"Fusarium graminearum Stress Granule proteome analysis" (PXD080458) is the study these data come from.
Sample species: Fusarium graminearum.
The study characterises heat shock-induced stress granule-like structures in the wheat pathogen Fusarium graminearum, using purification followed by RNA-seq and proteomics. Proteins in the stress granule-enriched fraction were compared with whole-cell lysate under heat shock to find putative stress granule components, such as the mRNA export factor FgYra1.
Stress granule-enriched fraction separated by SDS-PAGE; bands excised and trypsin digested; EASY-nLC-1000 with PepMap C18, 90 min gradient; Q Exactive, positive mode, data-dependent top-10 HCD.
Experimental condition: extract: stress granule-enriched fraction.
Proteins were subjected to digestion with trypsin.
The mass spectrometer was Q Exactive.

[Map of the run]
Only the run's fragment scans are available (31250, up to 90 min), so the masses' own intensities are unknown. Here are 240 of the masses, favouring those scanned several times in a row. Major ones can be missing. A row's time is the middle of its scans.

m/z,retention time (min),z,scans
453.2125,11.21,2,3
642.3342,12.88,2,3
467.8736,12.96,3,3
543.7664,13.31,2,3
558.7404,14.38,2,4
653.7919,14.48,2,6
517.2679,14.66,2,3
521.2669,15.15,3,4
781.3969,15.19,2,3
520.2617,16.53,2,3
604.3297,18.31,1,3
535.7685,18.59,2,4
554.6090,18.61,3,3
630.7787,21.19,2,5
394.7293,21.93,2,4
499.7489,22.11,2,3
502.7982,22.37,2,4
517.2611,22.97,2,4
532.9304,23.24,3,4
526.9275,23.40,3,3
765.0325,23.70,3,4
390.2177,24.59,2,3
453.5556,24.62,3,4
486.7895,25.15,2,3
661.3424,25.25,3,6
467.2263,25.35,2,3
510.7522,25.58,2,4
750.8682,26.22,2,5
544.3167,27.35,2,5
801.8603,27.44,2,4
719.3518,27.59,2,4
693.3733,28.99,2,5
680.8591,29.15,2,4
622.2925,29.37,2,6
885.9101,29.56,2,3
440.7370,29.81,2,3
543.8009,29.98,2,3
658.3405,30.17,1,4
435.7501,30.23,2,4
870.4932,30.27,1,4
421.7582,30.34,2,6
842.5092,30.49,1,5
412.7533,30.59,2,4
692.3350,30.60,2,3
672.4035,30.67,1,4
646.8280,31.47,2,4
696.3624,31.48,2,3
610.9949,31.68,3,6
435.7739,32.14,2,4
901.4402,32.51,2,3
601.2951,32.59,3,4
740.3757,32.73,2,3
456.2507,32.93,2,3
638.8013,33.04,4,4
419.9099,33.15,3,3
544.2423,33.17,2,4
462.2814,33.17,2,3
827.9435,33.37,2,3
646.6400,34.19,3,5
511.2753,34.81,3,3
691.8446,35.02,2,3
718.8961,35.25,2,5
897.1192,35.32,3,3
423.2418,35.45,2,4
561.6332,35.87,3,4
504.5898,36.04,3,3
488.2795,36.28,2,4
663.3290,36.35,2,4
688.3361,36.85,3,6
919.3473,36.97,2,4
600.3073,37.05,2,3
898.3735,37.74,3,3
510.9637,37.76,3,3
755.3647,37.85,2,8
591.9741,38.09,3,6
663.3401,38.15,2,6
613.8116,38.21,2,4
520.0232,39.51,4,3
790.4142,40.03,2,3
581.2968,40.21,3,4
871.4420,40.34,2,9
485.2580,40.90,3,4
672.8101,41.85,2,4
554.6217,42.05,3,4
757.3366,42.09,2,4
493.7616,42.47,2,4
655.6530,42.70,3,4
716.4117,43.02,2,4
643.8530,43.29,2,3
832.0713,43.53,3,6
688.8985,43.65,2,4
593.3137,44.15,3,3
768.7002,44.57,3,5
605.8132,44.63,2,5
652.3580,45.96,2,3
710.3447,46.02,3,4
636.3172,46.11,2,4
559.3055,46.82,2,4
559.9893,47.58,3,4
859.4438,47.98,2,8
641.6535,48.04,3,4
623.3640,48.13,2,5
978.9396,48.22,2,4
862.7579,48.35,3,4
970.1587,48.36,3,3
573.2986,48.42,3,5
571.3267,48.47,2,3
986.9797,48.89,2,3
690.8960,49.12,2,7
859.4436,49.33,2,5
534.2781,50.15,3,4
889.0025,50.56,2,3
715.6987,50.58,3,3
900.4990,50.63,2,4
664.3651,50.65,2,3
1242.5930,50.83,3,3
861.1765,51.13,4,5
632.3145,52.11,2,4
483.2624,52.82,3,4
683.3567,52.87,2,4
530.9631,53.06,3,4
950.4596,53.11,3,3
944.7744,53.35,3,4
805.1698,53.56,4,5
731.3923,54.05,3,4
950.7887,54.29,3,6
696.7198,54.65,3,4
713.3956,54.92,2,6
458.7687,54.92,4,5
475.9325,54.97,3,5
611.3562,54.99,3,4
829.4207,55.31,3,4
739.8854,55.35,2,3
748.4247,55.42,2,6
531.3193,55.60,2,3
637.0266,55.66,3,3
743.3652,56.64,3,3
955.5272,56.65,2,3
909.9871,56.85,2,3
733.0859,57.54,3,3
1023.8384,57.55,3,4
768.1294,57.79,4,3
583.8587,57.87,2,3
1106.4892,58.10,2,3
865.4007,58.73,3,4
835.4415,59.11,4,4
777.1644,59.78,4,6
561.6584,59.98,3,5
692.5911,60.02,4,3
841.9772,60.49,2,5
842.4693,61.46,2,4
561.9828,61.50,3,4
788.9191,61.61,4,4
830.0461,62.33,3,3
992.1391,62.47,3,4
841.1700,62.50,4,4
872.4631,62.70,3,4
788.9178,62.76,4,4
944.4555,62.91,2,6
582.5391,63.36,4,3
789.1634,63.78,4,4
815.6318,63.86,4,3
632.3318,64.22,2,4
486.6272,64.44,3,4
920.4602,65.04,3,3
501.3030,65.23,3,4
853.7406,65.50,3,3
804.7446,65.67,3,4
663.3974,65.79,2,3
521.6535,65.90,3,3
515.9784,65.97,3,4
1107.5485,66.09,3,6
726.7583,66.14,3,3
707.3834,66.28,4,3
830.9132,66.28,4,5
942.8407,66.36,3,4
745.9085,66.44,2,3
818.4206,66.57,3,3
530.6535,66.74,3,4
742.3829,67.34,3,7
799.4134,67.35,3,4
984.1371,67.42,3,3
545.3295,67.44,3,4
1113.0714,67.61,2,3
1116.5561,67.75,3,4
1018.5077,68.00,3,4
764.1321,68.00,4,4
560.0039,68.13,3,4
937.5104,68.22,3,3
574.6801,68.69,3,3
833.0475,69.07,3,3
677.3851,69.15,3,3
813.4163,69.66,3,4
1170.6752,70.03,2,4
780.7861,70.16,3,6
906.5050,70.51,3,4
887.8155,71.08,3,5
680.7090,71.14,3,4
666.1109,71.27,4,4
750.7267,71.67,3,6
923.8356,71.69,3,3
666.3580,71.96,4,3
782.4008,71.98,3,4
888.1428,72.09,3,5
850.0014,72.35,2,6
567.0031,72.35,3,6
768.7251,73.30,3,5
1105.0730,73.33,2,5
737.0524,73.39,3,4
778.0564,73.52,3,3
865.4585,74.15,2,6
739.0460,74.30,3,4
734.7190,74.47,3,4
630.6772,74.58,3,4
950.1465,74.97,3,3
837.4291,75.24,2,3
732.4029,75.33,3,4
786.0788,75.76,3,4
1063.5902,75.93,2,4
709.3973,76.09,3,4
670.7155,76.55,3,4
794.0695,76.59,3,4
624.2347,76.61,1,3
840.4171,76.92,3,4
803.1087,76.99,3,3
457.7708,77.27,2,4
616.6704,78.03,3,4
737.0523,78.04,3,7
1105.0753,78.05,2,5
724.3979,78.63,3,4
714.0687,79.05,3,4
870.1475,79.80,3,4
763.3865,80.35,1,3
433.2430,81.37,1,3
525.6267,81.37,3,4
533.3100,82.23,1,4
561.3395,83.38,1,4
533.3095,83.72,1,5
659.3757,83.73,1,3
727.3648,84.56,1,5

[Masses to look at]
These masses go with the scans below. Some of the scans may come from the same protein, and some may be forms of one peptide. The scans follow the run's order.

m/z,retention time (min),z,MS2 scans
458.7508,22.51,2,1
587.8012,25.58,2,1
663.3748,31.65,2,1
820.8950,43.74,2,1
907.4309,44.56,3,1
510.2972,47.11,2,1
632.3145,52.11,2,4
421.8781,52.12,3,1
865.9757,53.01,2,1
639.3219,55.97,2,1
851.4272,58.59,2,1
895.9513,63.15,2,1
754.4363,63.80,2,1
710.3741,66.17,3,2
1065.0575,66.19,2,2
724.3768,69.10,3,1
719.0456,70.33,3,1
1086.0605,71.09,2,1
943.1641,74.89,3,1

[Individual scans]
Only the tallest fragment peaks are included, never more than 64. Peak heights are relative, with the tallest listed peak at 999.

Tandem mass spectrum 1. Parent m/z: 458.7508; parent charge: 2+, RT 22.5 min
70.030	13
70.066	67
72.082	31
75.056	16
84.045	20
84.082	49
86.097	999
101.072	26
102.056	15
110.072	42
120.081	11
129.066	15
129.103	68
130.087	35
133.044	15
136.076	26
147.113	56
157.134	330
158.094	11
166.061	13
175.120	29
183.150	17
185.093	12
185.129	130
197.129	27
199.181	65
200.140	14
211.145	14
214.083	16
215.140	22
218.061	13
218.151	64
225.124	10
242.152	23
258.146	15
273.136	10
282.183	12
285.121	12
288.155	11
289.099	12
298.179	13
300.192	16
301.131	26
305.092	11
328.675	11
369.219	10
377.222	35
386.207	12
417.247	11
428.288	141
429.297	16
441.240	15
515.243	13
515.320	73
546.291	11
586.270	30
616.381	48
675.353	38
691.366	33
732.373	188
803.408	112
Ion assignments:
- 147.11: y(1) +K
- 218.15: y(2) +A
- 428.29: y(4) +PL
- 515.32: y(5) +S
- 675.35: y(6) +C(cam)
- 732.37: y(7) +G
- 803.41: y(8) +A
- 185.13: b(2) +LA
- 242.15: b(3) +G
- 586.27: b(6) +C(cam)SP
- 129.10: y(1)-H2O
- 130.09: y(1)-NH3
- 200.14: y(2)-H2O
- 157.13: a(2)
- 101.07: int. AG-CO
- 129.07: int. AG
- 183.15: int. PL-CO
- 185.09: int. SP
- 211.15: int. PL
- 218.06: int. GC(cam)
- 282.18: int. PLA
- 289.10: int. AGC(cam)
- 298.18: int. SPL
- 305.09: int. GC(cam)S
- 70.07: immonium P
- 84.08: immonium K-NH3
- 86.10: immonium L/I
- 133.04: immonium C(cam)
Match: LAGC(cam)SPLAK (0.99)
From: Replication factor A protein 2 (FUG_LOCUS462767, A0A2H3FD84, Gibberella zeae)

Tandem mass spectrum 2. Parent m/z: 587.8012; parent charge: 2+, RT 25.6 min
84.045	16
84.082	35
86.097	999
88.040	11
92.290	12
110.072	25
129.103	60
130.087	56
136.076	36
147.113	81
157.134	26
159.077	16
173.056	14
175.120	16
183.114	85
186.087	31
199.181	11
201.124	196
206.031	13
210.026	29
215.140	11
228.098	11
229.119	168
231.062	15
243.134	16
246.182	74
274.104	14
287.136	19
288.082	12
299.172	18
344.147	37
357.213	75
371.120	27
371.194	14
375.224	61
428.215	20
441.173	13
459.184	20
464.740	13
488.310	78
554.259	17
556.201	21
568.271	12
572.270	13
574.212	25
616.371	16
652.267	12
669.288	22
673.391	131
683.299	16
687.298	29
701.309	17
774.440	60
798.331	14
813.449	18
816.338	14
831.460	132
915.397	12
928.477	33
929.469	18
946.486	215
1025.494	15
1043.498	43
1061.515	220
Ion assignments:
- 147.11: y(1) +K
- 246.18: y(2) +V
- 375.22: y(3) +E
- 488.31: y(4) +I
- 616.37: y(5) +Q
- 673.39: y(6) +G
- 774.44: y(7) +T
- 831.46: y(8) +G
- 946.49: y(9) +D
- 1061.52: y(10) +D
- 229.12: b(2) +ID
- 344.15: b(3) +D
- 687.30: b(7)
- 129.10: y(1)-H2O
- 130.09: y(1)-NH3
- 357.21: y(3)-H2O
- 813.45: y(8)-H2O
- 928.48: y(9)-H2O
- 929.47: y(9)-NH3
- 464.74: y(9)-H2O++
- 1043.50: y(10)-H2O
- 669.29: b(7)-H2O
- 201.12: a(2)
- 159.08: int. GT
- 173.06: int. DG
- 186.09: int. GQ
- 215.14: int. IE-CO
- 231.06: int. DD
- 243.13: int. IE
- 274.10: int. DGT
- 287.14: int. TGQ
- 288.08: int. DDG
- 299.17: int. GQI
- 371.19: int. QIE
- 428.22: int. GQIE
- 84.05: immonium E-H2O
- 84.08: immonium K-NH3
- 86.10: immonium L/I
- 88.04: immonium D
Match: IDDGTGQIEVK (0.99)
From: Replication factor A protein 2 (FUG_LOCUS462767, A0A2H3FD84, Gibberella zeae)

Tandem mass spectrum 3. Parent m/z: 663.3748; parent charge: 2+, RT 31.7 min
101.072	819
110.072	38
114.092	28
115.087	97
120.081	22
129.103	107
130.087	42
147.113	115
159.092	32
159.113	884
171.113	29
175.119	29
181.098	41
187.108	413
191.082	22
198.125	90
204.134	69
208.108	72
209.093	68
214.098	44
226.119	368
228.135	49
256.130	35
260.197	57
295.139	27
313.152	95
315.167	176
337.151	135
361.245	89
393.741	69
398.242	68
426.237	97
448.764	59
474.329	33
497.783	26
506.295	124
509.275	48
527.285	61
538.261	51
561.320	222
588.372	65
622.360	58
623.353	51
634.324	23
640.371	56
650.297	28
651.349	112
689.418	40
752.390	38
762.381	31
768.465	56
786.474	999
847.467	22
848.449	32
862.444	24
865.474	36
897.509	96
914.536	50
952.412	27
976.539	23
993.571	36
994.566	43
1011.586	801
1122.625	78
Ion assignments:
- 147.11: y(1) +K
- 260.20: y(2) +L
- 361.25: y(3) +T
- 474.33: y(4) +I
- 588.37: y(5) +N
- 689.42: y(6) +T
- 786.47: y(7) +P
- 393.74: y(7)++
- 914.54: y(8) +Q
- 1011.59: y(9) +P
- 506.30: y(9)++
- 187.11: b(2) +SV
- 315.17: b(3) +Q
- 129.10: y(1)-H2O
- 130.09: y(1)-NH3
- 768.47: y(7)-H2O
- 897.51: y(8)-NH3
- 448.76: y(8)-H2O++
- 993.57: y(9)-H2O
- 994.57: y(9)-NH3
- 497.78: y(9)-NH3++
- 1122.63: y(10)-NH3
- 561.32: y(10)-H2O++
- 159.11: a(2)
- 198.13: int. QP-CO
- 226.12: int. QP
- 228.14: int. VQ
- 295.14: int. PTN-H2O
- 313.15: int. PTN
- 426.24: int. PTNI
- 527.29: int. PTNIT
- 538.26: int. PQPTN
- 640.37: int. PTNITL
- 651.35: int. PQPTNI
- 101.07: immonium Q
Match: SVQPQPTNITLK (0.99)
From: Replication factor A protein 2 (FUG_LOCUS462767, A0A2H3FD84, Gibberella zeae)

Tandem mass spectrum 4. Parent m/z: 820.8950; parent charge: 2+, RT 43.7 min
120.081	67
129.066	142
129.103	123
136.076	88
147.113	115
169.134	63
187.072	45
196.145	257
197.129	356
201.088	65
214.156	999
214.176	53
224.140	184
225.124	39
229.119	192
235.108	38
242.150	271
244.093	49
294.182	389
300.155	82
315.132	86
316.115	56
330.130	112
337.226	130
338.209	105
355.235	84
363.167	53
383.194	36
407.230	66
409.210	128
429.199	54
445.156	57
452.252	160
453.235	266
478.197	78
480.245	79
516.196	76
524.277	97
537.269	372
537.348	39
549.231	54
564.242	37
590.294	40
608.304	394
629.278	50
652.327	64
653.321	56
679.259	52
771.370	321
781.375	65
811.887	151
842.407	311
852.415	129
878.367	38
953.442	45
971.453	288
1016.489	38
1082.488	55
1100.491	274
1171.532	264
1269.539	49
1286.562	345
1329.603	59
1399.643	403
Ion assignments:
- 147.11: y(1) +K
- 294.18: y(2) +F
- 409.21: y(3) +D
- 480.25: y(4) +A
- 537.27: y(5) +G
- 608.30: y(6) +A
- 771.37: y(7) +Y
- 842.41: y(8) +A
- 971.45: y(9) +E
- 1100.49: y(10) +E
- 1171.53: y(11) +A
- 1286.56: y(12) +D
- 1399.64: y(13) +L
- 242.15: b(2) +QI
- 355.24: b(3) +L
- 129.10: y(1)-H2O
- 590.29: y(6)-H2O
- 953.44: y(9)-H2O
- 1082.49: y(10)-H2O
- 1269.54: y(12)-NH3
- 224.14: b(2)-H2O
- 225.12: b(2)-NH3
- 337.23: b(3)-H2O
- 338.21: b(3)-NH3
- 452.25: b(4)-H2O
- 453.24: b(4)-NH3
- 524.28: b(5)-NH3
- 652.33: b(6)-H2O
- 653.32: b(6)-NH3
- 781.38: b(7)-H2O
- 852.42: b(8)-H2O
- 1329.60: b(13)-H2O
- 214.16: a(2)
- 811.89: p-H2O++
- 129.07: int. AG
- 187.07: int. DA
- 201.09: int. AE
- 229.12: int. LD
- 235.11: int. AY
- 244.09: int. GAD
- 300.16: int. LDA
- 315.13: int. AGAD
- 316.12: int. DAE
- 330.13: int. AEE
- 363.17: int. AYAG
- 429.20: int. LDAE
- 445.16: int. DAEE
- 120.08: immonium F
- 136.08: immonium Y
Match: QILDAEEAYAGADFK (0.99)
From: Replication factor A protein 2 (FUG_LOCUS462767, A0A2H3FD84, Gibberella zeae)

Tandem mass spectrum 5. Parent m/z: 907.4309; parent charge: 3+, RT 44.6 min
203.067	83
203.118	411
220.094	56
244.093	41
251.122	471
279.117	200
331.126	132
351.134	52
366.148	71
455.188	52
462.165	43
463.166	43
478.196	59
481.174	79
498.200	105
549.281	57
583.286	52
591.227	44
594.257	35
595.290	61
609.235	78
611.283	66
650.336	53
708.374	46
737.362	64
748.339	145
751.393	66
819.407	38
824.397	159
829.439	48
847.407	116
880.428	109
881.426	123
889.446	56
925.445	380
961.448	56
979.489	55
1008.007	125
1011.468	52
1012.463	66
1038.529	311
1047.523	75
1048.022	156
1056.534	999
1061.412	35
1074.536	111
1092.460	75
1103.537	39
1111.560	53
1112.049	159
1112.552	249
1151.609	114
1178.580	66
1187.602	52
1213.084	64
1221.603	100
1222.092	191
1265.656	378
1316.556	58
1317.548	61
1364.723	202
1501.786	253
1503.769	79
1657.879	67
Ion assignments:
- 549.28: y(5)
- 650.34: y(6) +T
- 737.36: y(7) +S
- 824.40: y(8) +S
- 925.45: y(9) +T
- 1038.53: y(10) +I
- 1151.61: y(11) +I
- 1265.66: y(12) +N
- 1364.72: y(13) +V
- 1501.79: y(14) +H
- 751.39: y(14)++
- 1657.88: y(16) +GV
- 829.44: y(16)++
- 979.49: y(19)++ +GNE
- 1008.01: y(20)++ +G
- 1056.53: y(21)++ +P
- 1221.60: y(24)++ +SDQ
- 279.12: b(2) +FM
- 366.15: b(3) +S
- 481.17: b(4) +D
- 609.24: b(5) +Q
- 1047.52: y(21)-H2O++
- 1048.02: y(21)-NH3++
- 1111.56: y(22)-H2O++
- 1112.05: y(22)-NH3++
- 1213.08: y(24)-NH3++
- 463.17: b(4)-H2O
- 591.23: b(5)-H2O
- 251.12: a(2)
- 203.07: int. SD
- 244.09: int. DQ
- 331.13: int. SDQ
- 455.19: int. PGGNE
- 462.17: int. MSDQ
- 1112.55: y(22)-NH3++ M+1
Match: FMSDQPGGNEGVHVNIITSSTGMSVR (0.99)
From: Replication factor A protein 2 (FUG_LOCUS462767, A0A2H3FD84, Gibberella zeae)

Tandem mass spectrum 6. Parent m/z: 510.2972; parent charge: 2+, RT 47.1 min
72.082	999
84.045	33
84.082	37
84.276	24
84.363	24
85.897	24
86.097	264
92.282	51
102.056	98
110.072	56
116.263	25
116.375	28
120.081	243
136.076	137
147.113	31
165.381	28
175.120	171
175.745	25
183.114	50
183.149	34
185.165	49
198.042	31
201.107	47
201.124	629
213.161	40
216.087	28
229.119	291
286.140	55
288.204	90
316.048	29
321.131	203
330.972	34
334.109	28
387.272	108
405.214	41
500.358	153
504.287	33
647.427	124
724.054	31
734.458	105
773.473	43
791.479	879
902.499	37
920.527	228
Ion assignments:
- 175.12: y(1) +R
- 288.20: y(2) +L
- 387.27: y(3) +V
- 500.36: y(4) +L
- 647.43: y(5) +F
- 734.46: y(6) +S
- 791.48: y(7) +G
- 920.53: y(8) +E
- 229.12: b(2) +VE
- 286.14: b(3) +G
- 773.47: y(7)-H2O
- 201.12: a(2)
- 185.17: int. LV-CO
- 213.16: int. LV
- 405.21: int. GSFL
- 72.08: immonium V
- 84.05: immonium E-H2O
- 86.10: immonium L/I
- 102.06: immonium E
- 120.08: immonium F
Match: VEGSFLVLR (0.99)
From: Mosc containing protein (FUG_LOCUS89371, A0A4U9ETJ1, Gibberella zeae)

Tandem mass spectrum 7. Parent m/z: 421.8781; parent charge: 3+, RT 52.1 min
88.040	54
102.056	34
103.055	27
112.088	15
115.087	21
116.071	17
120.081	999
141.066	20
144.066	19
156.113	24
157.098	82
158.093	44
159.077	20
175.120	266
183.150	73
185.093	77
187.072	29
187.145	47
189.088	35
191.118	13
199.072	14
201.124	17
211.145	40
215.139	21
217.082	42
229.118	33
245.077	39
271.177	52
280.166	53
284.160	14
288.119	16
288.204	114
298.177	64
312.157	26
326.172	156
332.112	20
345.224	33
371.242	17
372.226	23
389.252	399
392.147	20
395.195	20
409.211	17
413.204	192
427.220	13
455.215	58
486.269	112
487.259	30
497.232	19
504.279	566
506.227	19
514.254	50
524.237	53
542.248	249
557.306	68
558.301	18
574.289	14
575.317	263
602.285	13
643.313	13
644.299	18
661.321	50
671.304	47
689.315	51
Ion assignments:
- 175.12: y(1) +R
- 288.20: y(2) +L
- 389.25: y(3) +T
- 504.28: y(4) +D
- 575.32: y(5) +A
- 185.09: b(2) +SP
- 298.18: b(3) +L
- 413.20: b(4) +D
- 542.25: b(5) +E
- 689.32: b(6) +F
- 158.09: y(1)-NH3
- 271.18: y(2)-NH3
- 371.24: y(3)-H2O
- 372.23: y(3)-NH3
- 486.27: y(4)-H2O
- 557.31: y(5)-H2O
- 280.17: b(3)-H2O
- 395.20: b(4)-H2O
- 524.24: b(5)-H2O
- 671.30: b(6)-H2O
- 157.10: a(2)
- 514.25: a(5)
- 661.32: a(6)
- 159.08: int. AD-CO
- 183.15: int. PL-CO
- 187.07: int. AD
- 187.15: int. TL-CO
- 189.09: int. DT-CO
- 199.07: int. DT-H2O
- 201.12: int. LD-CO
- 211.15: int. PL
- 215.14: int. TL
- 217.08: int. DT
- 229.12: int. LD
- 245.08: int. DE
- 288.12: int. ADT
- 326.17: int. PLD
- 392.15: int. DEF
- 455.22: int. PLDE
- 602.29: int. PLDEF
- 88.04: immonium D
- 102.06: immonium E
- 112.09: immonium R-NH3
- 120.08: immonium F
Match: SPLDEFADTLR (0.99)
From: Small ribosomal subunit protein uS5 (FUG_LOCUS289739, A0A2H3FY04, Gibberella zeae)

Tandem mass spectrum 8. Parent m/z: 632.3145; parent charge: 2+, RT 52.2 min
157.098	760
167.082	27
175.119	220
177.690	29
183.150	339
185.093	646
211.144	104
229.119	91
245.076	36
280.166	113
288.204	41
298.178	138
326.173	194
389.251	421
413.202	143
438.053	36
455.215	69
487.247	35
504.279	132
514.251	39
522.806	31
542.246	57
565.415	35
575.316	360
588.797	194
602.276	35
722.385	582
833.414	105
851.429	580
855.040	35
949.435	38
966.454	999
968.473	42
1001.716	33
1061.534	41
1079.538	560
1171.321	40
The same neutral mass as scan 7, in a different charge state and at about the same time. The peaks in common include scan 7's b(3), b(4), b(5), y(1), y(2), y(3), y(4) and y(5).
Ion assignments:
- 175.12: y(1) +R
- 288.20: y(2) +L
- 389.25: y(3) +T
- 504.28: y(4) +D
- 575.32: y(5) +A
- 722.39: y(6) +F
- 851.43: y(7) +E
- 966.45: y(8) +D
- 1079.54: y(9) +L
- 588.80: y(10)++ +P
- 185.09: b(2) +SP
- 298.18: b(3) +L
- 413.20: b(4) +D
- 542.25: b(5) +E
- 487.25: y(4)-NH3
- 833.41: y(7)-H2O
- 949.44: y(8)-NH3
- 1061.53: y(9)-H2O
- 167.08: b(2)-H2O
- 280.17: b(3)-H2O
- 157.10: a(2)
- 514.25: a(5)
- 183.15: int. PL-CO
- 211.14: int. PL
- 229.12: int. LD
- 245.08: int. DE
- 326.17: int. PLD
- 455.22: int. PLDE
Match: SPLDEFADTLR (0.99)
From: Small ribosomal subunit protein uS5 (FUG_LOCUS289739, A0A2H3FY04, Gibberella zeae)

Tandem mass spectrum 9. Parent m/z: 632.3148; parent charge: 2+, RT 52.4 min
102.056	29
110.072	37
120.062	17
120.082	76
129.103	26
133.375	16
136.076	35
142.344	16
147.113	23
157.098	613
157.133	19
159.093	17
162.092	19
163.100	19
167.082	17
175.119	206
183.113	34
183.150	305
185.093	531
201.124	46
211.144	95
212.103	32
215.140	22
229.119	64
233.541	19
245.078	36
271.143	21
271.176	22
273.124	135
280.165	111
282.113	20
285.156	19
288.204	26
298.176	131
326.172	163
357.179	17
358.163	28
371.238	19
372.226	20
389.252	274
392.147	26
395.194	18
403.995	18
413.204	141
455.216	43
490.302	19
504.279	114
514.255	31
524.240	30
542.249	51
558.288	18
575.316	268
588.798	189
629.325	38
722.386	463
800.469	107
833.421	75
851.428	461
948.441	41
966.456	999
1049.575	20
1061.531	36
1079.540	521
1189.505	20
The same precursor as scan 8 and at about the same time. Shared peaks include scan 8's y(3), y(4), y(5), y(6), y(7), y(8), y(9) and y(10)++.
Ion assignments:
- 175.12: y(1) +R
- 288.20: y(2) +L
- 389.25: y(3) +T
- 504.28: y(4) +D
- 575.32: y(5) +A
- 722.39: y(6) +F
- 851.43: y(7) +E
- 966.46: y(8) +D
- 1079.54: y(9) +L
- 588.80: y(10)++ +P
- 185.09: b(2) +SP
- 298.18: b(3) +L
- 413.20: b(4) +D
- 542.25: b(5) +E
- 271.18: y(2)-NH3
- 371.24: y(3)-H2O
- 372.23: y(3)-NH3
- 558.29: y(5)-NH3
- 833.42: y(7)-H2O
- 948.44: y(8)-H2O
- 1061.53: y(9)-H2O
- 167.08: b(2)-H2O
- 280.17: b(3)-H2O
- 395.19: b(4)-H2O
- 524.24: b(5)-H2O
- 157.10: a(2)
- 514.26: a(5)
- 183.15: int. PL-CO
- 201.12: int. LD-CO
- 211.14: int. PL
- 215.14: int. TL
- 229.12: int. LD
- 245.08: int. DE
- 326.17: int. PLD
- 358.16: int. LDE
- 392.15: int. DEF
- 455.22: int. PLDE
- 102.06: immonium E
- 120.08: immonium F
Match: SPLDEFADTLR (0.99)
From: Small ribosomal subunit protein uS5 (FUG_LOCUS289739, A0A2H3FY04, Gibberella zeae)

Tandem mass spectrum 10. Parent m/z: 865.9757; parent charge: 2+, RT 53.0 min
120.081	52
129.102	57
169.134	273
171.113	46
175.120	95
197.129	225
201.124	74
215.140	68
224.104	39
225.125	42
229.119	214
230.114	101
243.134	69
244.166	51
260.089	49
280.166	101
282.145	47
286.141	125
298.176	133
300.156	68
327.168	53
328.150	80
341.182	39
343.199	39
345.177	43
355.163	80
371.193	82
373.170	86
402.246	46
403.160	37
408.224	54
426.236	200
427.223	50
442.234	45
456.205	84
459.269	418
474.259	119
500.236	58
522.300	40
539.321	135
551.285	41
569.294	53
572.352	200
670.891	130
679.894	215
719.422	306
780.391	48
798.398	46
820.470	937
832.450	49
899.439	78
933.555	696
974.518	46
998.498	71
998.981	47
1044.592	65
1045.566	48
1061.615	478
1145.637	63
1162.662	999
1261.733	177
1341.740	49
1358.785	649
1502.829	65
Ion assignments:
- 175.12: y(1) +R
- 402.25: y(3) +QV
- 459.27: y(4) +G
- 572.35: y(5) +I
- 719.42: y(6) +F
- 820.47: y(7) +T
- 933.56: y(8) +I
- 1061.62: y(9) +Q
- 1162.66: y(10) +T
- 1261.73: y(11) +V
- 1358.79: y(12) +P
- 679.89: y(12)++
- 1502.83: y(14) +GS
- 229.12: b(2) +ID
- 286.14: b(3) +G
- 373.17: b(4) +S
- 569.29: b(6) +PV
- 798.40: b(8) +TQ
- 1044.59: y(9)-NH3
- 522.30: y(9)-H2O++
- 1145.64: y(10)-NH3
- 670.89: y(12)-H2O++
- 355.16: b(4)-H2O
- 551.29: b(6)-H2O
- 780.39: b(8)-H2O
- 201.12: a(2)
- 345.18: a(4)
- 169.13: int. PV-CO
- 171.11: int. IG
- 197.13: int. PV
- 215.14: int. IT
- 230.11: int. TQ
- 260.09: int. DGS
- 280.17: int. PVT-H2O
- 298.18: int. PVT
- 341.18: int. GSPV
- 343.20: int. TQI
- 426.24: int. PVTQ
- 539.32: int. PVTQI
- 120.08: immonium F
Match: IDGSPVTQITFIGQVR (0.99)
From: Replication factor A protein 2 (FUG_LOCUS462767, A0A2H3FD84, Gibberella zeae)

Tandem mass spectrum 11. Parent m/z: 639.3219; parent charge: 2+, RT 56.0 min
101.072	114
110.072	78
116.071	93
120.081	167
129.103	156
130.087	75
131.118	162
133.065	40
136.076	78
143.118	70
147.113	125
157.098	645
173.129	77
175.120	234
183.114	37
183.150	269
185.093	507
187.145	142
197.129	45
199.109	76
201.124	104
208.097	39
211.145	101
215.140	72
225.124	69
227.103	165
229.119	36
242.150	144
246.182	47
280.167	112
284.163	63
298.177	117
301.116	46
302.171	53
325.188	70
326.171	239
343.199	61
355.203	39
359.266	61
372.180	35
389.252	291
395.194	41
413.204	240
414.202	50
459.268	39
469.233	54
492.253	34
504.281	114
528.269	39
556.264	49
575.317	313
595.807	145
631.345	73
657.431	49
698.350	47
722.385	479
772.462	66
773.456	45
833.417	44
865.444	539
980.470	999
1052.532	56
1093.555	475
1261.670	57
Relative to scan 9, this peptide measures about 14.01 Da heavier. The peaks in common include scan 9's b(2), b(3), b(4), y(1), y(3), y(4), y(5) and y(6). Shifted by that mass, divided by the ion's charge: that scan's b(5) to 556.26, y(7) to 865.44, y(8) to 980.47, y(9) to 1093.56, y(10)++ to 595.81.
Ion assignments:
- 175.12: y(1) +R
- 389.25: y(3) +TL
- 504.28: y(4) +D
- 575.32: y(5) +A
- 722.39: y(6) +F
- 865.44: y(7) +E(me)
- 980.47: y(8) +D
- 1093.56: y(9) +L
- 595.81: y(10)++ +P
- 185.09: b(2) +SP
- 298.18: b(3) +L
- 413.20: b(4) +D
- 556.26: b(5) +E(me)
- 280.17: b(3)-H2O
- 395.19: b(4)-H2O
- 157.10: a(2)
- 528.27: a(5)
- 183.15: int. PL-CO
- 187.15: int. TL-CO
- 197.13: int. TL-H2O
- 201.12: int. LD-CO
- 211.15: int. PL
- 215.14: int. TL
- 229.12: int. LD
- 326.17: int. PLD
- 372.18: int. LDE(me)
- 469.23: int. PLDE(me)
- 120.08: immonium F
Match: SPLDE(me)FADTLR (0.90)
From: Small ribosomal subunit protein uS5 (FUG_LOCUS289739, A0A2H3FY04, Gibberella zeae)

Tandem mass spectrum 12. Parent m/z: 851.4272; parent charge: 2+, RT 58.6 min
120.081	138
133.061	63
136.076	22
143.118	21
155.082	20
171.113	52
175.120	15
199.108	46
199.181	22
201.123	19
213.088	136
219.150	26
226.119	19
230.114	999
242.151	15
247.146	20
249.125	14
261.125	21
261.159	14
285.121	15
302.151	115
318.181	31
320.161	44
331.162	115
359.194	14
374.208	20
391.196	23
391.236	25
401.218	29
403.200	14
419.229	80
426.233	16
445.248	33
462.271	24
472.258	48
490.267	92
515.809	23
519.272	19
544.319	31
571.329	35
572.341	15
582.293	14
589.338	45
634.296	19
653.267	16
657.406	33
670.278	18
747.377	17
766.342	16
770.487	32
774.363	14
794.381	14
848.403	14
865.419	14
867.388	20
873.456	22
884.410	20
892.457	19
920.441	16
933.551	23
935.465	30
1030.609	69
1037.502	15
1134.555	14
Ion assignments:
- 133.06: y(1) +N
- 230.11: y(2) +P
- 331.16: y(3) +T
- 320.16: b(3) +ATF
- 419.23: b(4) +V
- 490.27: b(5) +A
- 589.34: b(6) +V
- 213.09: y(2)-NH3
- 426.23: y(4)-H2O
- 794.38: y(7)-NH3
- 155.08: b(2)-H2O
- 302.15: b(3)-H2O
- 401.22: b(4)-H2O
- 472.26: b(5)-H2O
- 571.33: b(6)-H2O
- 873.46: b(9)-H2O
- 1037.50: b(10)-NH3
- 391.24: a(4)
- 462.27: a(5)
- 143.12: int. VA-CO
- 171.11: int. VA
- 199.11: int. TP
- 219.15: int. FV-CO
- 247.15: int. FV
- 249.13: int. TF
- 261.16: int. FL
- 318.18: int. FVA
- 120.08: immonium F
- 136.08: immonium Y
Match: ATFVAVSNTYGFLTPN (0.90)
From: Small ribosomal subunit protein uS5 (FUG_LOCUS289739, A0A2H3FY04, Gibberella zeae)

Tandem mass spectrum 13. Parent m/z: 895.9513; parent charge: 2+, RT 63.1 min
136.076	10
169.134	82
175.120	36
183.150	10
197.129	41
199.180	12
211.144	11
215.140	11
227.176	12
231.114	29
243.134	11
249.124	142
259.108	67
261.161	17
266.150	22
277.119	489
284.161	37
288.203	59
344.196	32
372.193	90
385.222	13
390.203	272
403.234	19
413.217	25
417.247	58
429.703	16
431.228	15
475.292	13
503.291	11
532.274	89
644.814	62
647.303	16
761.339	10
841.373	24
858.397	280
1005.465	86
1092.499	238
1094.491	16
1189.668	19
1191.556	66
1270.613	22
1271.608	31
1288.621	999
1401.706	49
Ion assignments:
- 175.12: y(1) +R
- 288.20: y(2) +I
- 417.25: y(3) +E
- 532.27: y(4) +D
- 647.30: y(5) +D
- 761.34: y(6) +N
- 858.40: y(7) +P
- 429.70: y(7)++
- 1005.47: y(8) +F
- 1092.50: y(9) +S
- 1191.56: y(10) +V
- 1288.62: y(11) +P
- 644.81: y(11)++
- 1401.71: y(12) +L
- 277.12: b(2) +EF
- 390.20: b(3) +L
- 503.29: b(4) +L
- 841.37: y(7)-NH3
- 1270.61: y(11)-H2O
- 259.11: b(2)-H2O
- 372.19: b(3)-H2O
- 249.12: a(2)
- 475.29: a(4)
- 169.13: int. PV-CO
- 183.15: int. LP-CO
- 197.13: int. PV
- 199.18: int. LL-CO
- 211.14: int. LP
- 215.14: int. EI-CO
- 227.18: int. LL
- 243.13: int. EI
- 261.16: int. FL
- 266.15: int. PVS-H2O
- 284.16: int. PVS
- 431.23: int. PVSF
- 1271.61: y(11)-H2O M+1
Match: EFLLPVSFPNDDEIR (0.99)
From: Mosc containing protein (FUG_LOCUS89371, A0A4U9ETJ1, Gibberella zeae)

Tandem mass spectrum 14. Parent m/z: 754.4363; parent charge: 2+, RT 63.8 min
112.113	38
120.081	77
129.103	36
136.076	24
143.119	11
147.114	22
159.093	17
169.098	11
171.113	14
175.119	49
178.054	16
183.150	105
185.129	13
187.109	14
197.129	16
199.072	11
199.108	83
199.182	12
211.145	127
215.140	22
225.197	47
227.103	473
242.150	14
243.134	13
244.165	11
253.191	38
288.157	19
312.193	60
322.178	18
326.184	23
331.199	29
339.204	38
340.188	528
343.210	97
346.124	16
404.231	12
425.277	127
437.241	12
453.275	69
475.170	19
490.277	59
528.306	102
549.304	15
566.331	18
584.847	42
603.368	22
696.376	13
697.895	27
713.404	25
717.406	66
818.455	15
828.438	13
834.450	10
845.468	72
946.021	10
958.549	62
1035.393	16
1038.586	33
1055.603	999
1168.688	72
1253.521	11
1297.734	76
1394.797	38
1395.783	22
Ion assignments:
- 175.12: y(1) +R
- 343.21: y(3) +PA
- 490.28: y(4) +F
- 603.37: y(5) +L
- 717.41: y(6) +N
- 845.47: y(7) +Q
- 958.55: y(8) +L
- 1055.60: y(9) +P
- 528.31: y(9)++
- 1168.69: y(10) +I
- 584.85: y(10)++
- 1297.73: y(11) +E
- 697.90: y(12)++ +P
- 211.15: b(2) +IP
- 340.19: b(3) +E
- 453.28: b(4) +I
- 326.18: y(3)-NH3
- 828.44: y(7)-NH3
- 1038.59: y(9)-NH3
- 322.18: b(3)-H2O
- 183.15: a(2)
- 312.19: a(3)
- 425.28: a(4)
- 169.10: int. PA
- 199.11: int. PE-CO
- 215.14: int. EI-CO
- 227.10: int. PE
- 242.15: int. LQ
- 243.13: int. EI
- 339.20: int. PLQ
- 437.24: int. PEIP
- 566.33: int. PLQNL
- 713.40: int. PLQNLF
- 120.08: immonium F
Match: IPEIPLQNLFPAR (0.99)
From: Aminodeoxychorismate lyase (FUG_LOCUS179096, A0A4U9EHI5, Gibberella zeae)

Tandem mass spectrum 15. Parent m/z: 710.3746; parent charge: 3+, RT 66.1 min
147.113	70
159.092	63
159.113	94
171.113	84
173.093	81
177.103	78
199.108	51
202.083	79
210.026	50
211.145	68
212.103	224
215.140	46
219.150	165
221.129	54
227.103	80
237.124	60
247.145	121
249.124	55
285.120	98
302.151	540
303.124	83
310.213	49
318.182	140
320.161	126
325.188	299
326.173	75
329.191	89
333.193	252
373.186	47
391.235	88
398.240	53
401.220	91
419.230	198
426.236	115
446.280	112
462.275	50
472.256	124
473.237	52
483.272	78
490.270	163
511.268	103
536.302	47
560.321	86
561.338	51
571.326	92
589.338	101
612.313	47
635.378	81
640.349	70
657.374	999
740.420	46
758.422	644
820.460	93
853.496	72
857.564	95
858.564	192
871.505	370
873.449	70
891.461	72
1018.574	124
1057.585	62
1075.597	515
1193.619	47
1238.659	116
Compared with scan 12, this peptide measures about 427.26 Da heavier. Shared peaks include scan 12's b(3), b(4), b(5) and b(6). Moved by the same mass: scan 12's y(1) to 560.32 (y(4) here), y(2) to 657.37 (y(5) here), y(3) to 758.42 (y(6) here).
Ion assignments:
- 147.11: y(1) +K
- 333.19: y(2) +W
- 446.28: y(3) +L
- 560.32: y(4) +N
- 657.37: y(5) +P
- 329.19: y(5)++
- 758.42: y(6) +T
- 871.51: y(7) +L
- 1018.57: y(8) +F
- 1075.60: y(9) +G
- 1238.66: y(10) +Y
- 173.09: b(2) +AT
- 320.16: b(3) +F
- 419.23: b(4) +V
- 490.27: b(5) +A
- 589.34: b(6) +V
- 891.46: b(9) +SNT
- 640.35: y(5)-NH3
- 853.50: y(7)-H2O
- 1057.59: y(9)-H2O
- 302.15: b(3)-H2O
- 401.22: b(4)-H2O
- 472.26: b(5)-H2O
- 571.33: b(6)-H2O
- 873.45: b(9)-H2O
- 391.24: a(4)
- 462.28: a(5)
- 561.34: a(6)
- 171.11: int. VA
- 199.11: int. TP
- 202.08: int. SN
- 212.10: int. PN
- 215.14: int. LT
- 219.15: int. FV-CO
- 221.13: int. TF-CO
- 247.15: int. FV
- 249.12: int. TF
- 318.18: int. FVA
- 325.19: int. PNL
- 426.24: int. LTPN
- 511.27: int. PNLW
- 159.09: immonium W
Match: ATFVAVSNTYGFLTPNLWK (0.99)
From: Small ribosomal subunit protein uS5 (FUG_LOCUS289739, A0A2H3FY04, Gibberella zeae)

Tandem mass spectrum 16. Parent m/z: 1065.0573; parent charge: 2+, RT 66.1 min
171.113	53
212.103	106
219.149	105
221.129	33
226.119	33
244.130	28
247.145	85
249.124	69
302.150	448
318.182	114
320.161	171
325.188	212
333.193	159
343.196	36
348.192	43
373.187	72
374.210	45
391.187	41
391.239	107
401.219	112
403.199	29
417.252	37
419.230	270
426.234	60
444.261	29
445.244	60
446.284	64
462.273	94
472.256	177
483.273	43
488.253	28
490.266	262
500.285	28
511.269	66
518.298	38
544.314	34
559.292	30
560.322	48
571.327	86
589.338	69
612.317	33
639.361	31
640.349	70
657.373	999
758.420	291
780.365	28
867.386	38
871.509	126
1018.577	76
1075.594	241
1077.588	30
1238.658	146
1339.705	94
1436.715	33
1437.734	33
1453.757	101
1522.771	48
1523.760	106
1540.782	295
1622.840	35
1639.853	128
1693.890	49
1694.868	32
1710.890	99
Same neutral mass as scan 15, at another charge and at about the same time. The peaks in common include that scan's y(2), y(4), y(5), y(6), y(7), y(8), y(9) and y(10).
Ion assignments:
- 333.19: y(2) +WK
- 560.32: y(4) +NL
- 657.37: y(5) +P
- 758.42: y(6) +T
- 871.51: y(7) +L
- 1018.58: y(8) +F
- 1075.59: y(9) +G
- 1238.66: y(10) +Y
- 1339.71: y(11) +T
- 1453.76: y(12) +N
- 1540.78: y(13) +S
- 1639.85: y(14) +V
- 1710.89: y(15) +A
- 320.16: b(3) +ATF
- 419.23: b(4) +V
- 490.27: b(5) +A
- 589.34: b(6) +V
- 640.35: y(5)-NH3
- 1436.72: y(12)-NH3
- 1522.77: y(13)-H2O
- 1523.76: y(13)-NH3
- 1622.84: y(14)-NH3
- 302.15: b(3)-H2O
- 401.22: b(4)-H2O
- 472.26: b(5)-H2O
- 571.33: b(6)-H2O
- 462.27: a(5)
- 171.11: int. VA
- 212.10: int. PN
- 219.15: int. FV-CO
- 221.13: int. TF-CO
- 247.15: int. FV
- 249.12: int. TF
- 318.18: int. FVA
- 325.19: int. PNL
- 348.19: int. TFV
- 417.25: int. FVAV
- 426.23: int. LTPN
- 511.27: int. PNLW
Match: ATFVAVSNTYGFLTPNLWK (0.99)
From: Small ribosomal subunit protein uS5 (FUG_LOCUS289739, A0A2H3FY04, Gibberella zeae)

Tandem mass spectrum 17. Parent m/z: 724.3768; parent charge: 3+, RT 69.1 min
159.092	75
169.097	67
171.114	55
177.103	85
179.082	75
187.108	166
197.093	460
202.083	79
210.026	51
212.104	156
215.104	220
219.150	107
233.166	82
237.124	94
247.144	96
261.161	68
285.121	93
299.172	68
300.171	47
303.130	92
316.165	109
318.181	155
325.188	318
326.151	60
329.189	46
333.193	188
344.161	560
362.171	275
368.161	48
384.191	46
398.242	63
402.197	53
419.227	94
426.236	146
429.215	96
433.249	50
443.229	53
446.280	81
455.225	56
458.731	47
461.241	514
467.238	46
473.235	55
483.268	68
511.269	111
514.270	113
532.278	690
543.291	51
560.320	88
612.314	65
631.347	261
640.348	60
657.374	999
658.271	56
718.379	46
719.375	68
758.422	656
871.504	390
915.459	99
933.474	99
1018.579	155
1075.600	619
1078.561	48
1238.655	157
Relative to scan 15, the neutral mass is about 42.01 Da heavier. Recurring here: that scan's y(4), y(5), y(5)++, y(6), y(7), y(8), y(9) and y(10). Moved by the same mass: scan 15's b(2) to 215.10, b(3) to 362.17, b(4) to 461.24, b(5) to 532.28, b(6) to 631.35.
Ion assignments:
- 333.19: y(2) +WK
- 446.28: y(3) +L
- 560.32: y(4) +N
- 657.37: y(5) +P
- 329.19: y(5)++
- 758.42: y(6) +T
- 871.50: y(7) +L
- 1018.58: y(8) +F
- 1075.60: y(9) +G
- 1238.66: y(10) +Y
- 215.10: b(2) +(ac)-AT
- 362.17: b(3) +F
- 461.24: b(4) +V
- 532.28: b(5) +A
- 631.35: b(6) +V
- 718.38: b(7) +S
- 933.47: b(9) +NT
- 316.17: y(2)-NH3
- 543.29: y(4)-NH3
- 640.35: y(5)-NH3
- 197.09: b(2)-H2O
- 344.16: b(3)-H2O
- 443.23: b(4)-H2O
- 514.27: b(5)-H2O
- 915.46: b(9)-H2O
- 187.11: a(2)
- 433.25: a(4)
- 171.11: int. VA
- 202.08: int. SN
- 212.10: int. PN
- 219.15: int. FV-CO
- 233.17: int. FL-CO
- 247.14: int. FV
- 261.16: int. FL
- 285.12: int. SNT-H2O
- 300.17: int. LW
- 303.13: int. SNT
- 318.18: int. FVA
- 325.19: int. PNL
- 368.16: int. YGF
- 402.20: int. VSNT
- 419.23: int. TFVA
- 426.24: int. LTPN
- 511.27: int. PNLW
- 159.09: immonium W
Match: (ac)-ATFVAVSNTYGFLTPNLWK (0.90)
From: Small ribosomal subunit protein uS5 (FUG_LOCUS289739, A0A2H3FY04, Gibberella zeae)

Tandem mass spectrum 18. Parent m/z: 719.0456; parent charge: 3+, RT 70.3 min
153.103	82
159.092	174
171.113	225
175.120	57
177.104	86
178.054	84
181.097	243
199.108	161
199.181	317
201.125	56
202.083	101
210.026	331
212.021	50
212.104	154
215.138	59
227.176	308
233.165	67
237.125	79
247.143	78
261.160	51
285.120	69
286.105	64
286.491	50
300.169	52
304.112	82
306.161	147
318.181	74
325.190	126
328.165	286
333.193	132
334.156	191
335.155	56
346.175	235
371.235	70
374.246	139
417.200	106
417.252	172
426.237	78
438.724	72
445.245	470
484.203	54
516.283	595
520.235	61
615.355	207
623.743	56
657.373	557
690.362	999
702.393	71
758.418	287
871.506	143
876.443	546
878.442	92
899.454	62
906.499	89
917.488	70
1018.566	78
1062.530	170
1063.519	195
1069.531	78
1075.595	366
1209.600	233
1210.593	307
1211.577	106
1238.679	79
Relative to scan 15, this peptide measures about 26.01 Da heavier. The peaks in common include that scan's y(2), y(5), y(6), y(7), y(8), y(9) and y(10). Moved by the same mass: that scan's b(2) to 199.11, b(3) to 346.18, b(4) to 445.25, b(5) to 516.28, b(6) to 615.36.
Ion assignments:
- 333.19: y(2) +WK
- 657.37: y(5) +PNL
- 758.42: y(6) +T
- 871.51: y(7) +L
- 1018.57: y(8) +F
- 1075.60: y(9) +G
- 1238.68: y(10) +Y
- 199.11: b(2) +(+26)-AT
- 346.18: b(3) +F
- 445.25: b(4) +V
- 516.28: b(5) +A
- 615.36: b(6) +V
- 702.39: b(7) +S
- 917.49: b(9) +NT
- 181.10: b(2)-H2O
- 328.17: b(3)-H2O
- 899.45: b(9)-H2O
- 1062.53: b(10)-H2O
- 1063.52: b(10)-NH3
- 171.11: a(2)
- 318.18: a(3)
- 417.25: a(4)
- 202.08: int. SN
- 212.10: int. PN
- 215.14: int. LT
- 233.17: int. FL-CO
- 247.14: int. FV
- 261.16: int. FL
- 300.17: int. LW
- 325.19: int. PNL
- 426.24: int. LTPN
- 159.09: immonium W
Match: (+26)-ATFVAVSNTYGFLTPNLWK (0.90)
From: Small ribosomal subunit protein uS5 (FUG_LOCUS289739, A0A2H3FY04, Gibberella zeae)

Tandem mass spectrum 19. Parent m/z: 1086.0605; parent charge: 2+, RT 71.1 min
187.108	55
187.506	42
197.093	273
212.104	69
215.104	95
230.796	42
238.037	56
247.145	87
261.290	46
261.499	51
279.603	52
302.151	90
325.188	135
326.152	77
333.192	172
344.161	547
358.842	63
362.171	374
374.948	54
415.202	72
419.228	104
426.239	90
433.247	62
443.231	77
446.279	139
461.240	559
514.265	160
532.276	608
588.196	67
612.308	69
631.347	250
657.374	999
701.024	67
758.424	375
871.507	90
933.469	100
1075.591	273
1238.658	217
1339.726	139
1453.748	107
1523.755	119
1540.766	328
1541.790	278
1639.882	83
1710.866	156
Same neutral mass as scan 17, in a different charge state, but 2 min later. The peaks in common include that scan's b(9), y(2), y(3), y(5), y(6), y(7), y(9) and y(10).
Ion assignments:
- 333.19: y(2) +WK
- 446.28: y(3) +L
- 657.37: y(5) +PN
- 758.42: y(6) +T
- 871.51: y(7) +L
- 1075.59: y(9) +GF
- 1238.66: y(10) +Y
- 1339.73: y(11) +T
- 1453.75: y(12) +N
- 1540.77: y(13) +S
- 1710.87: y(15) +AV
- 215.10: b(2) +(ac)-AT
- 362.17: b(3) +F
- 461.24: b(4) +V
- 532.28: b(5) +A
- 631.35: b(6) +V
- 933.47: b(9) +SNT
- 1523.76: y(13)-NH3
- 197.09: b(2)-H2O
- 344.16: b(3)-H2O
- 443.23: b(4)-H2O
- 514.27: b(5)-H2O
- 187.11: a(2)
- 433.25: a(4)
- 212.10: int. PN
- 247.15: int. FV
- 325.19: int. PNL
- 419.23: int. TFVA
Match: (ac)-ATFVAVSNTYGFLTPNLWK (0.85)
From: Small ribosomal subunit protein uS5 (FUG_LOCUS289739, A0A2H3FY04, Gibberella zeae)

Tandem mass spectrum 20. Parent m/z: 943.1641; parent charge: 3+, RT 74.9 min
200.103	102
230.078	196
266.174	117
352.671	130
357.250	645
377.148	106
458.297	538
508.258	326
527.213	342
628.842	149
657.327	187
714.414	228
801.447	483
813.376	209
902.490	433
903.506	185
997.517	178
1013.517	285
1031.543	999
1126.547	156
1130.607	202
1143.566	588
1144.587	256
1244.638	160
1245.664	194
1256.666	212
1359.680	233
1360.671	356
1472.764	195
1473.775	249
Ion assignments:
- 357.25: y(3) +PLK
- 458.30: y(4) +T
- 714.41: y(6) +QQ
- 801.45: y(7) +S
- 902.49: y(8) +T
- 1031.54: y(9) +E
- 1130.61: y(10) +V
- 1244.64: y(11) +N
- 1359.68: y(12) +D
- 1472.76: y(13) +L
- 657.33: b(7)
- 1143.57: b(12)
- 1256.67: b(13) +L
- 1013.52: y(9)-H2O
- 527.21: b(6)-NH3
- 813.38: b(9)-H2O
- 1126.55: b(12)-NH3
- 200.10: int. AQ
- 230.08: int. DN
- 1473.78: y(13) M+1
Match: LSGDNGLSSLAQLVLDNVETSQQTPLK (0.99)
From: Aminodeoxychorismate lyase (FUG_LOCUS179096, A0A4U9EHI5, Gibberella zeae)

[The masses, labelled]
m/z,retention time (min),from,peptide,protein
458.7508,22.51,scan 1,LAGC(cam)SPLAK,Replication factor A protein 2 (A0A2H3FD84)
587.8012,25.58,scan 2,IDDGTGQIEVK,Replication factor A protein 2 (A0A2H3FD84)
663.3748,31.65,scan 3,SVQPQPTNITLK,Replication factor A protein 2 (A0A2H3FD84)
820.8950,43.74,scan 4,QILDAEEAYAGADFK,Replication factor A protein 2 (A0A2H3FD84)
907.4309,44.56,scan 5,FMSDQPGGNEGVHVNIITSSTGMSVR,Replication factor A protein 2 (A0A2H3FD84)
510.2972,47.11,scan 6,VEGSFLVLR,Mosc containing protein (A0A4U9ETJ1)
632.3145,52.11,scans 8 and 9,SPLDEFADTLR,Small ribosomal subunit protein uS5 (A0A2H3FY04)
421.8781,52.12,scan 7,SPLDEFADTLR,Small ribosomal subunit protein uS5 (A0A2H3FY04)
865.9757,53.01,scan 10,IDGSPVTQITFIGQVR,Replication factor A protein 2 (A0A2H3FD84)
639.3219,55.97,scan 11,SPLDE(me)FADTLR,Small ribosomal subunit protein uS5 (A0A2H3FY04)
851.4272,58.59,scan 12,ATFVAVSNTYGFLTPN,Small ribosomal subunit protein uS5 (A0A2H3FY04)
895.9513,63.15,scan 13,EFLLPVSFPNDDEIR,Mosc containing protein (A0A4U9ETJ1)
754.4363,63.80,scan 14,IPEIPLQNLFPAR,Aminodeoxychorismate lyase (A0A4U9EHI5)
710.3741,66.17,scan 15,ATFVAVSNTYGFLTPNLWK,Small ribosomal subunit protein uS5 (A0A2H3FY04)
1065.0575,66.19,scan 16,ATFVAVSNTYGFLTPNLWK,Small ribosomal subunit protein uS5 (A0A2H3FY04)
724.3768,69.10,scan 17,(ac)-ATFVAVSNTYGFLTPNLWK,Small ribosomal subunit protein uS5 (A0A2H3FY04)
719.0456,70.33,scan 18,(+26)-ATFVAVSNTYGFLTPNLWK,Small ribosomal subunit protein uS5 (A0A2H3FY04)
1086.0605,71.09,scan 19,(ac)-ATFVAVSNTYGFLTPNLWK,Small ribosomal subunit protein uS5 (A0A2H3FY04)
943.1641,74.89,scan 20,LSGDNGLSSLAQLVLDNVETSQQTPLK,Aminodeoxychorismate lyase (A0A4U9EHI5)

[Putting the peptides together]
- Scans 1, 2, 3, 4, 5 and 10: 6 peptides of Replication factor A protein 2 (FUG_LOCUS462767, A0A2H3FD84, Gibberella zeae). These scans cover residues 52-105, 208-216 and 221-246 of its 275 residues.
- Scans 6 and 13: 2 peptides of Mosc containing protein (FUG_LOCUS89371, A0A4U9ETJ1, Gibberella zeae). These scans cover residues 172-180 and 210-224 of its 267 residues.
- Scans 7, 8, 9, 11, 12, 15, 16, 17, 18 and 19: 3 peptides of Small ribosomal subunit protein uS5 (FUG_LOCUS289739, A0A2H3FY04, Gibberella zeae). These scans cover residues 217-235 and 242-252 of its 257 residues.
- Scans 14 and 20: 2 peptides of Aminodeoxychorismate lyase (FUG_LOCUS179096, A0A4U9EHI5, Gibberella zeae). These scans cover residues 64-90 and 108-120 of its 272 residues.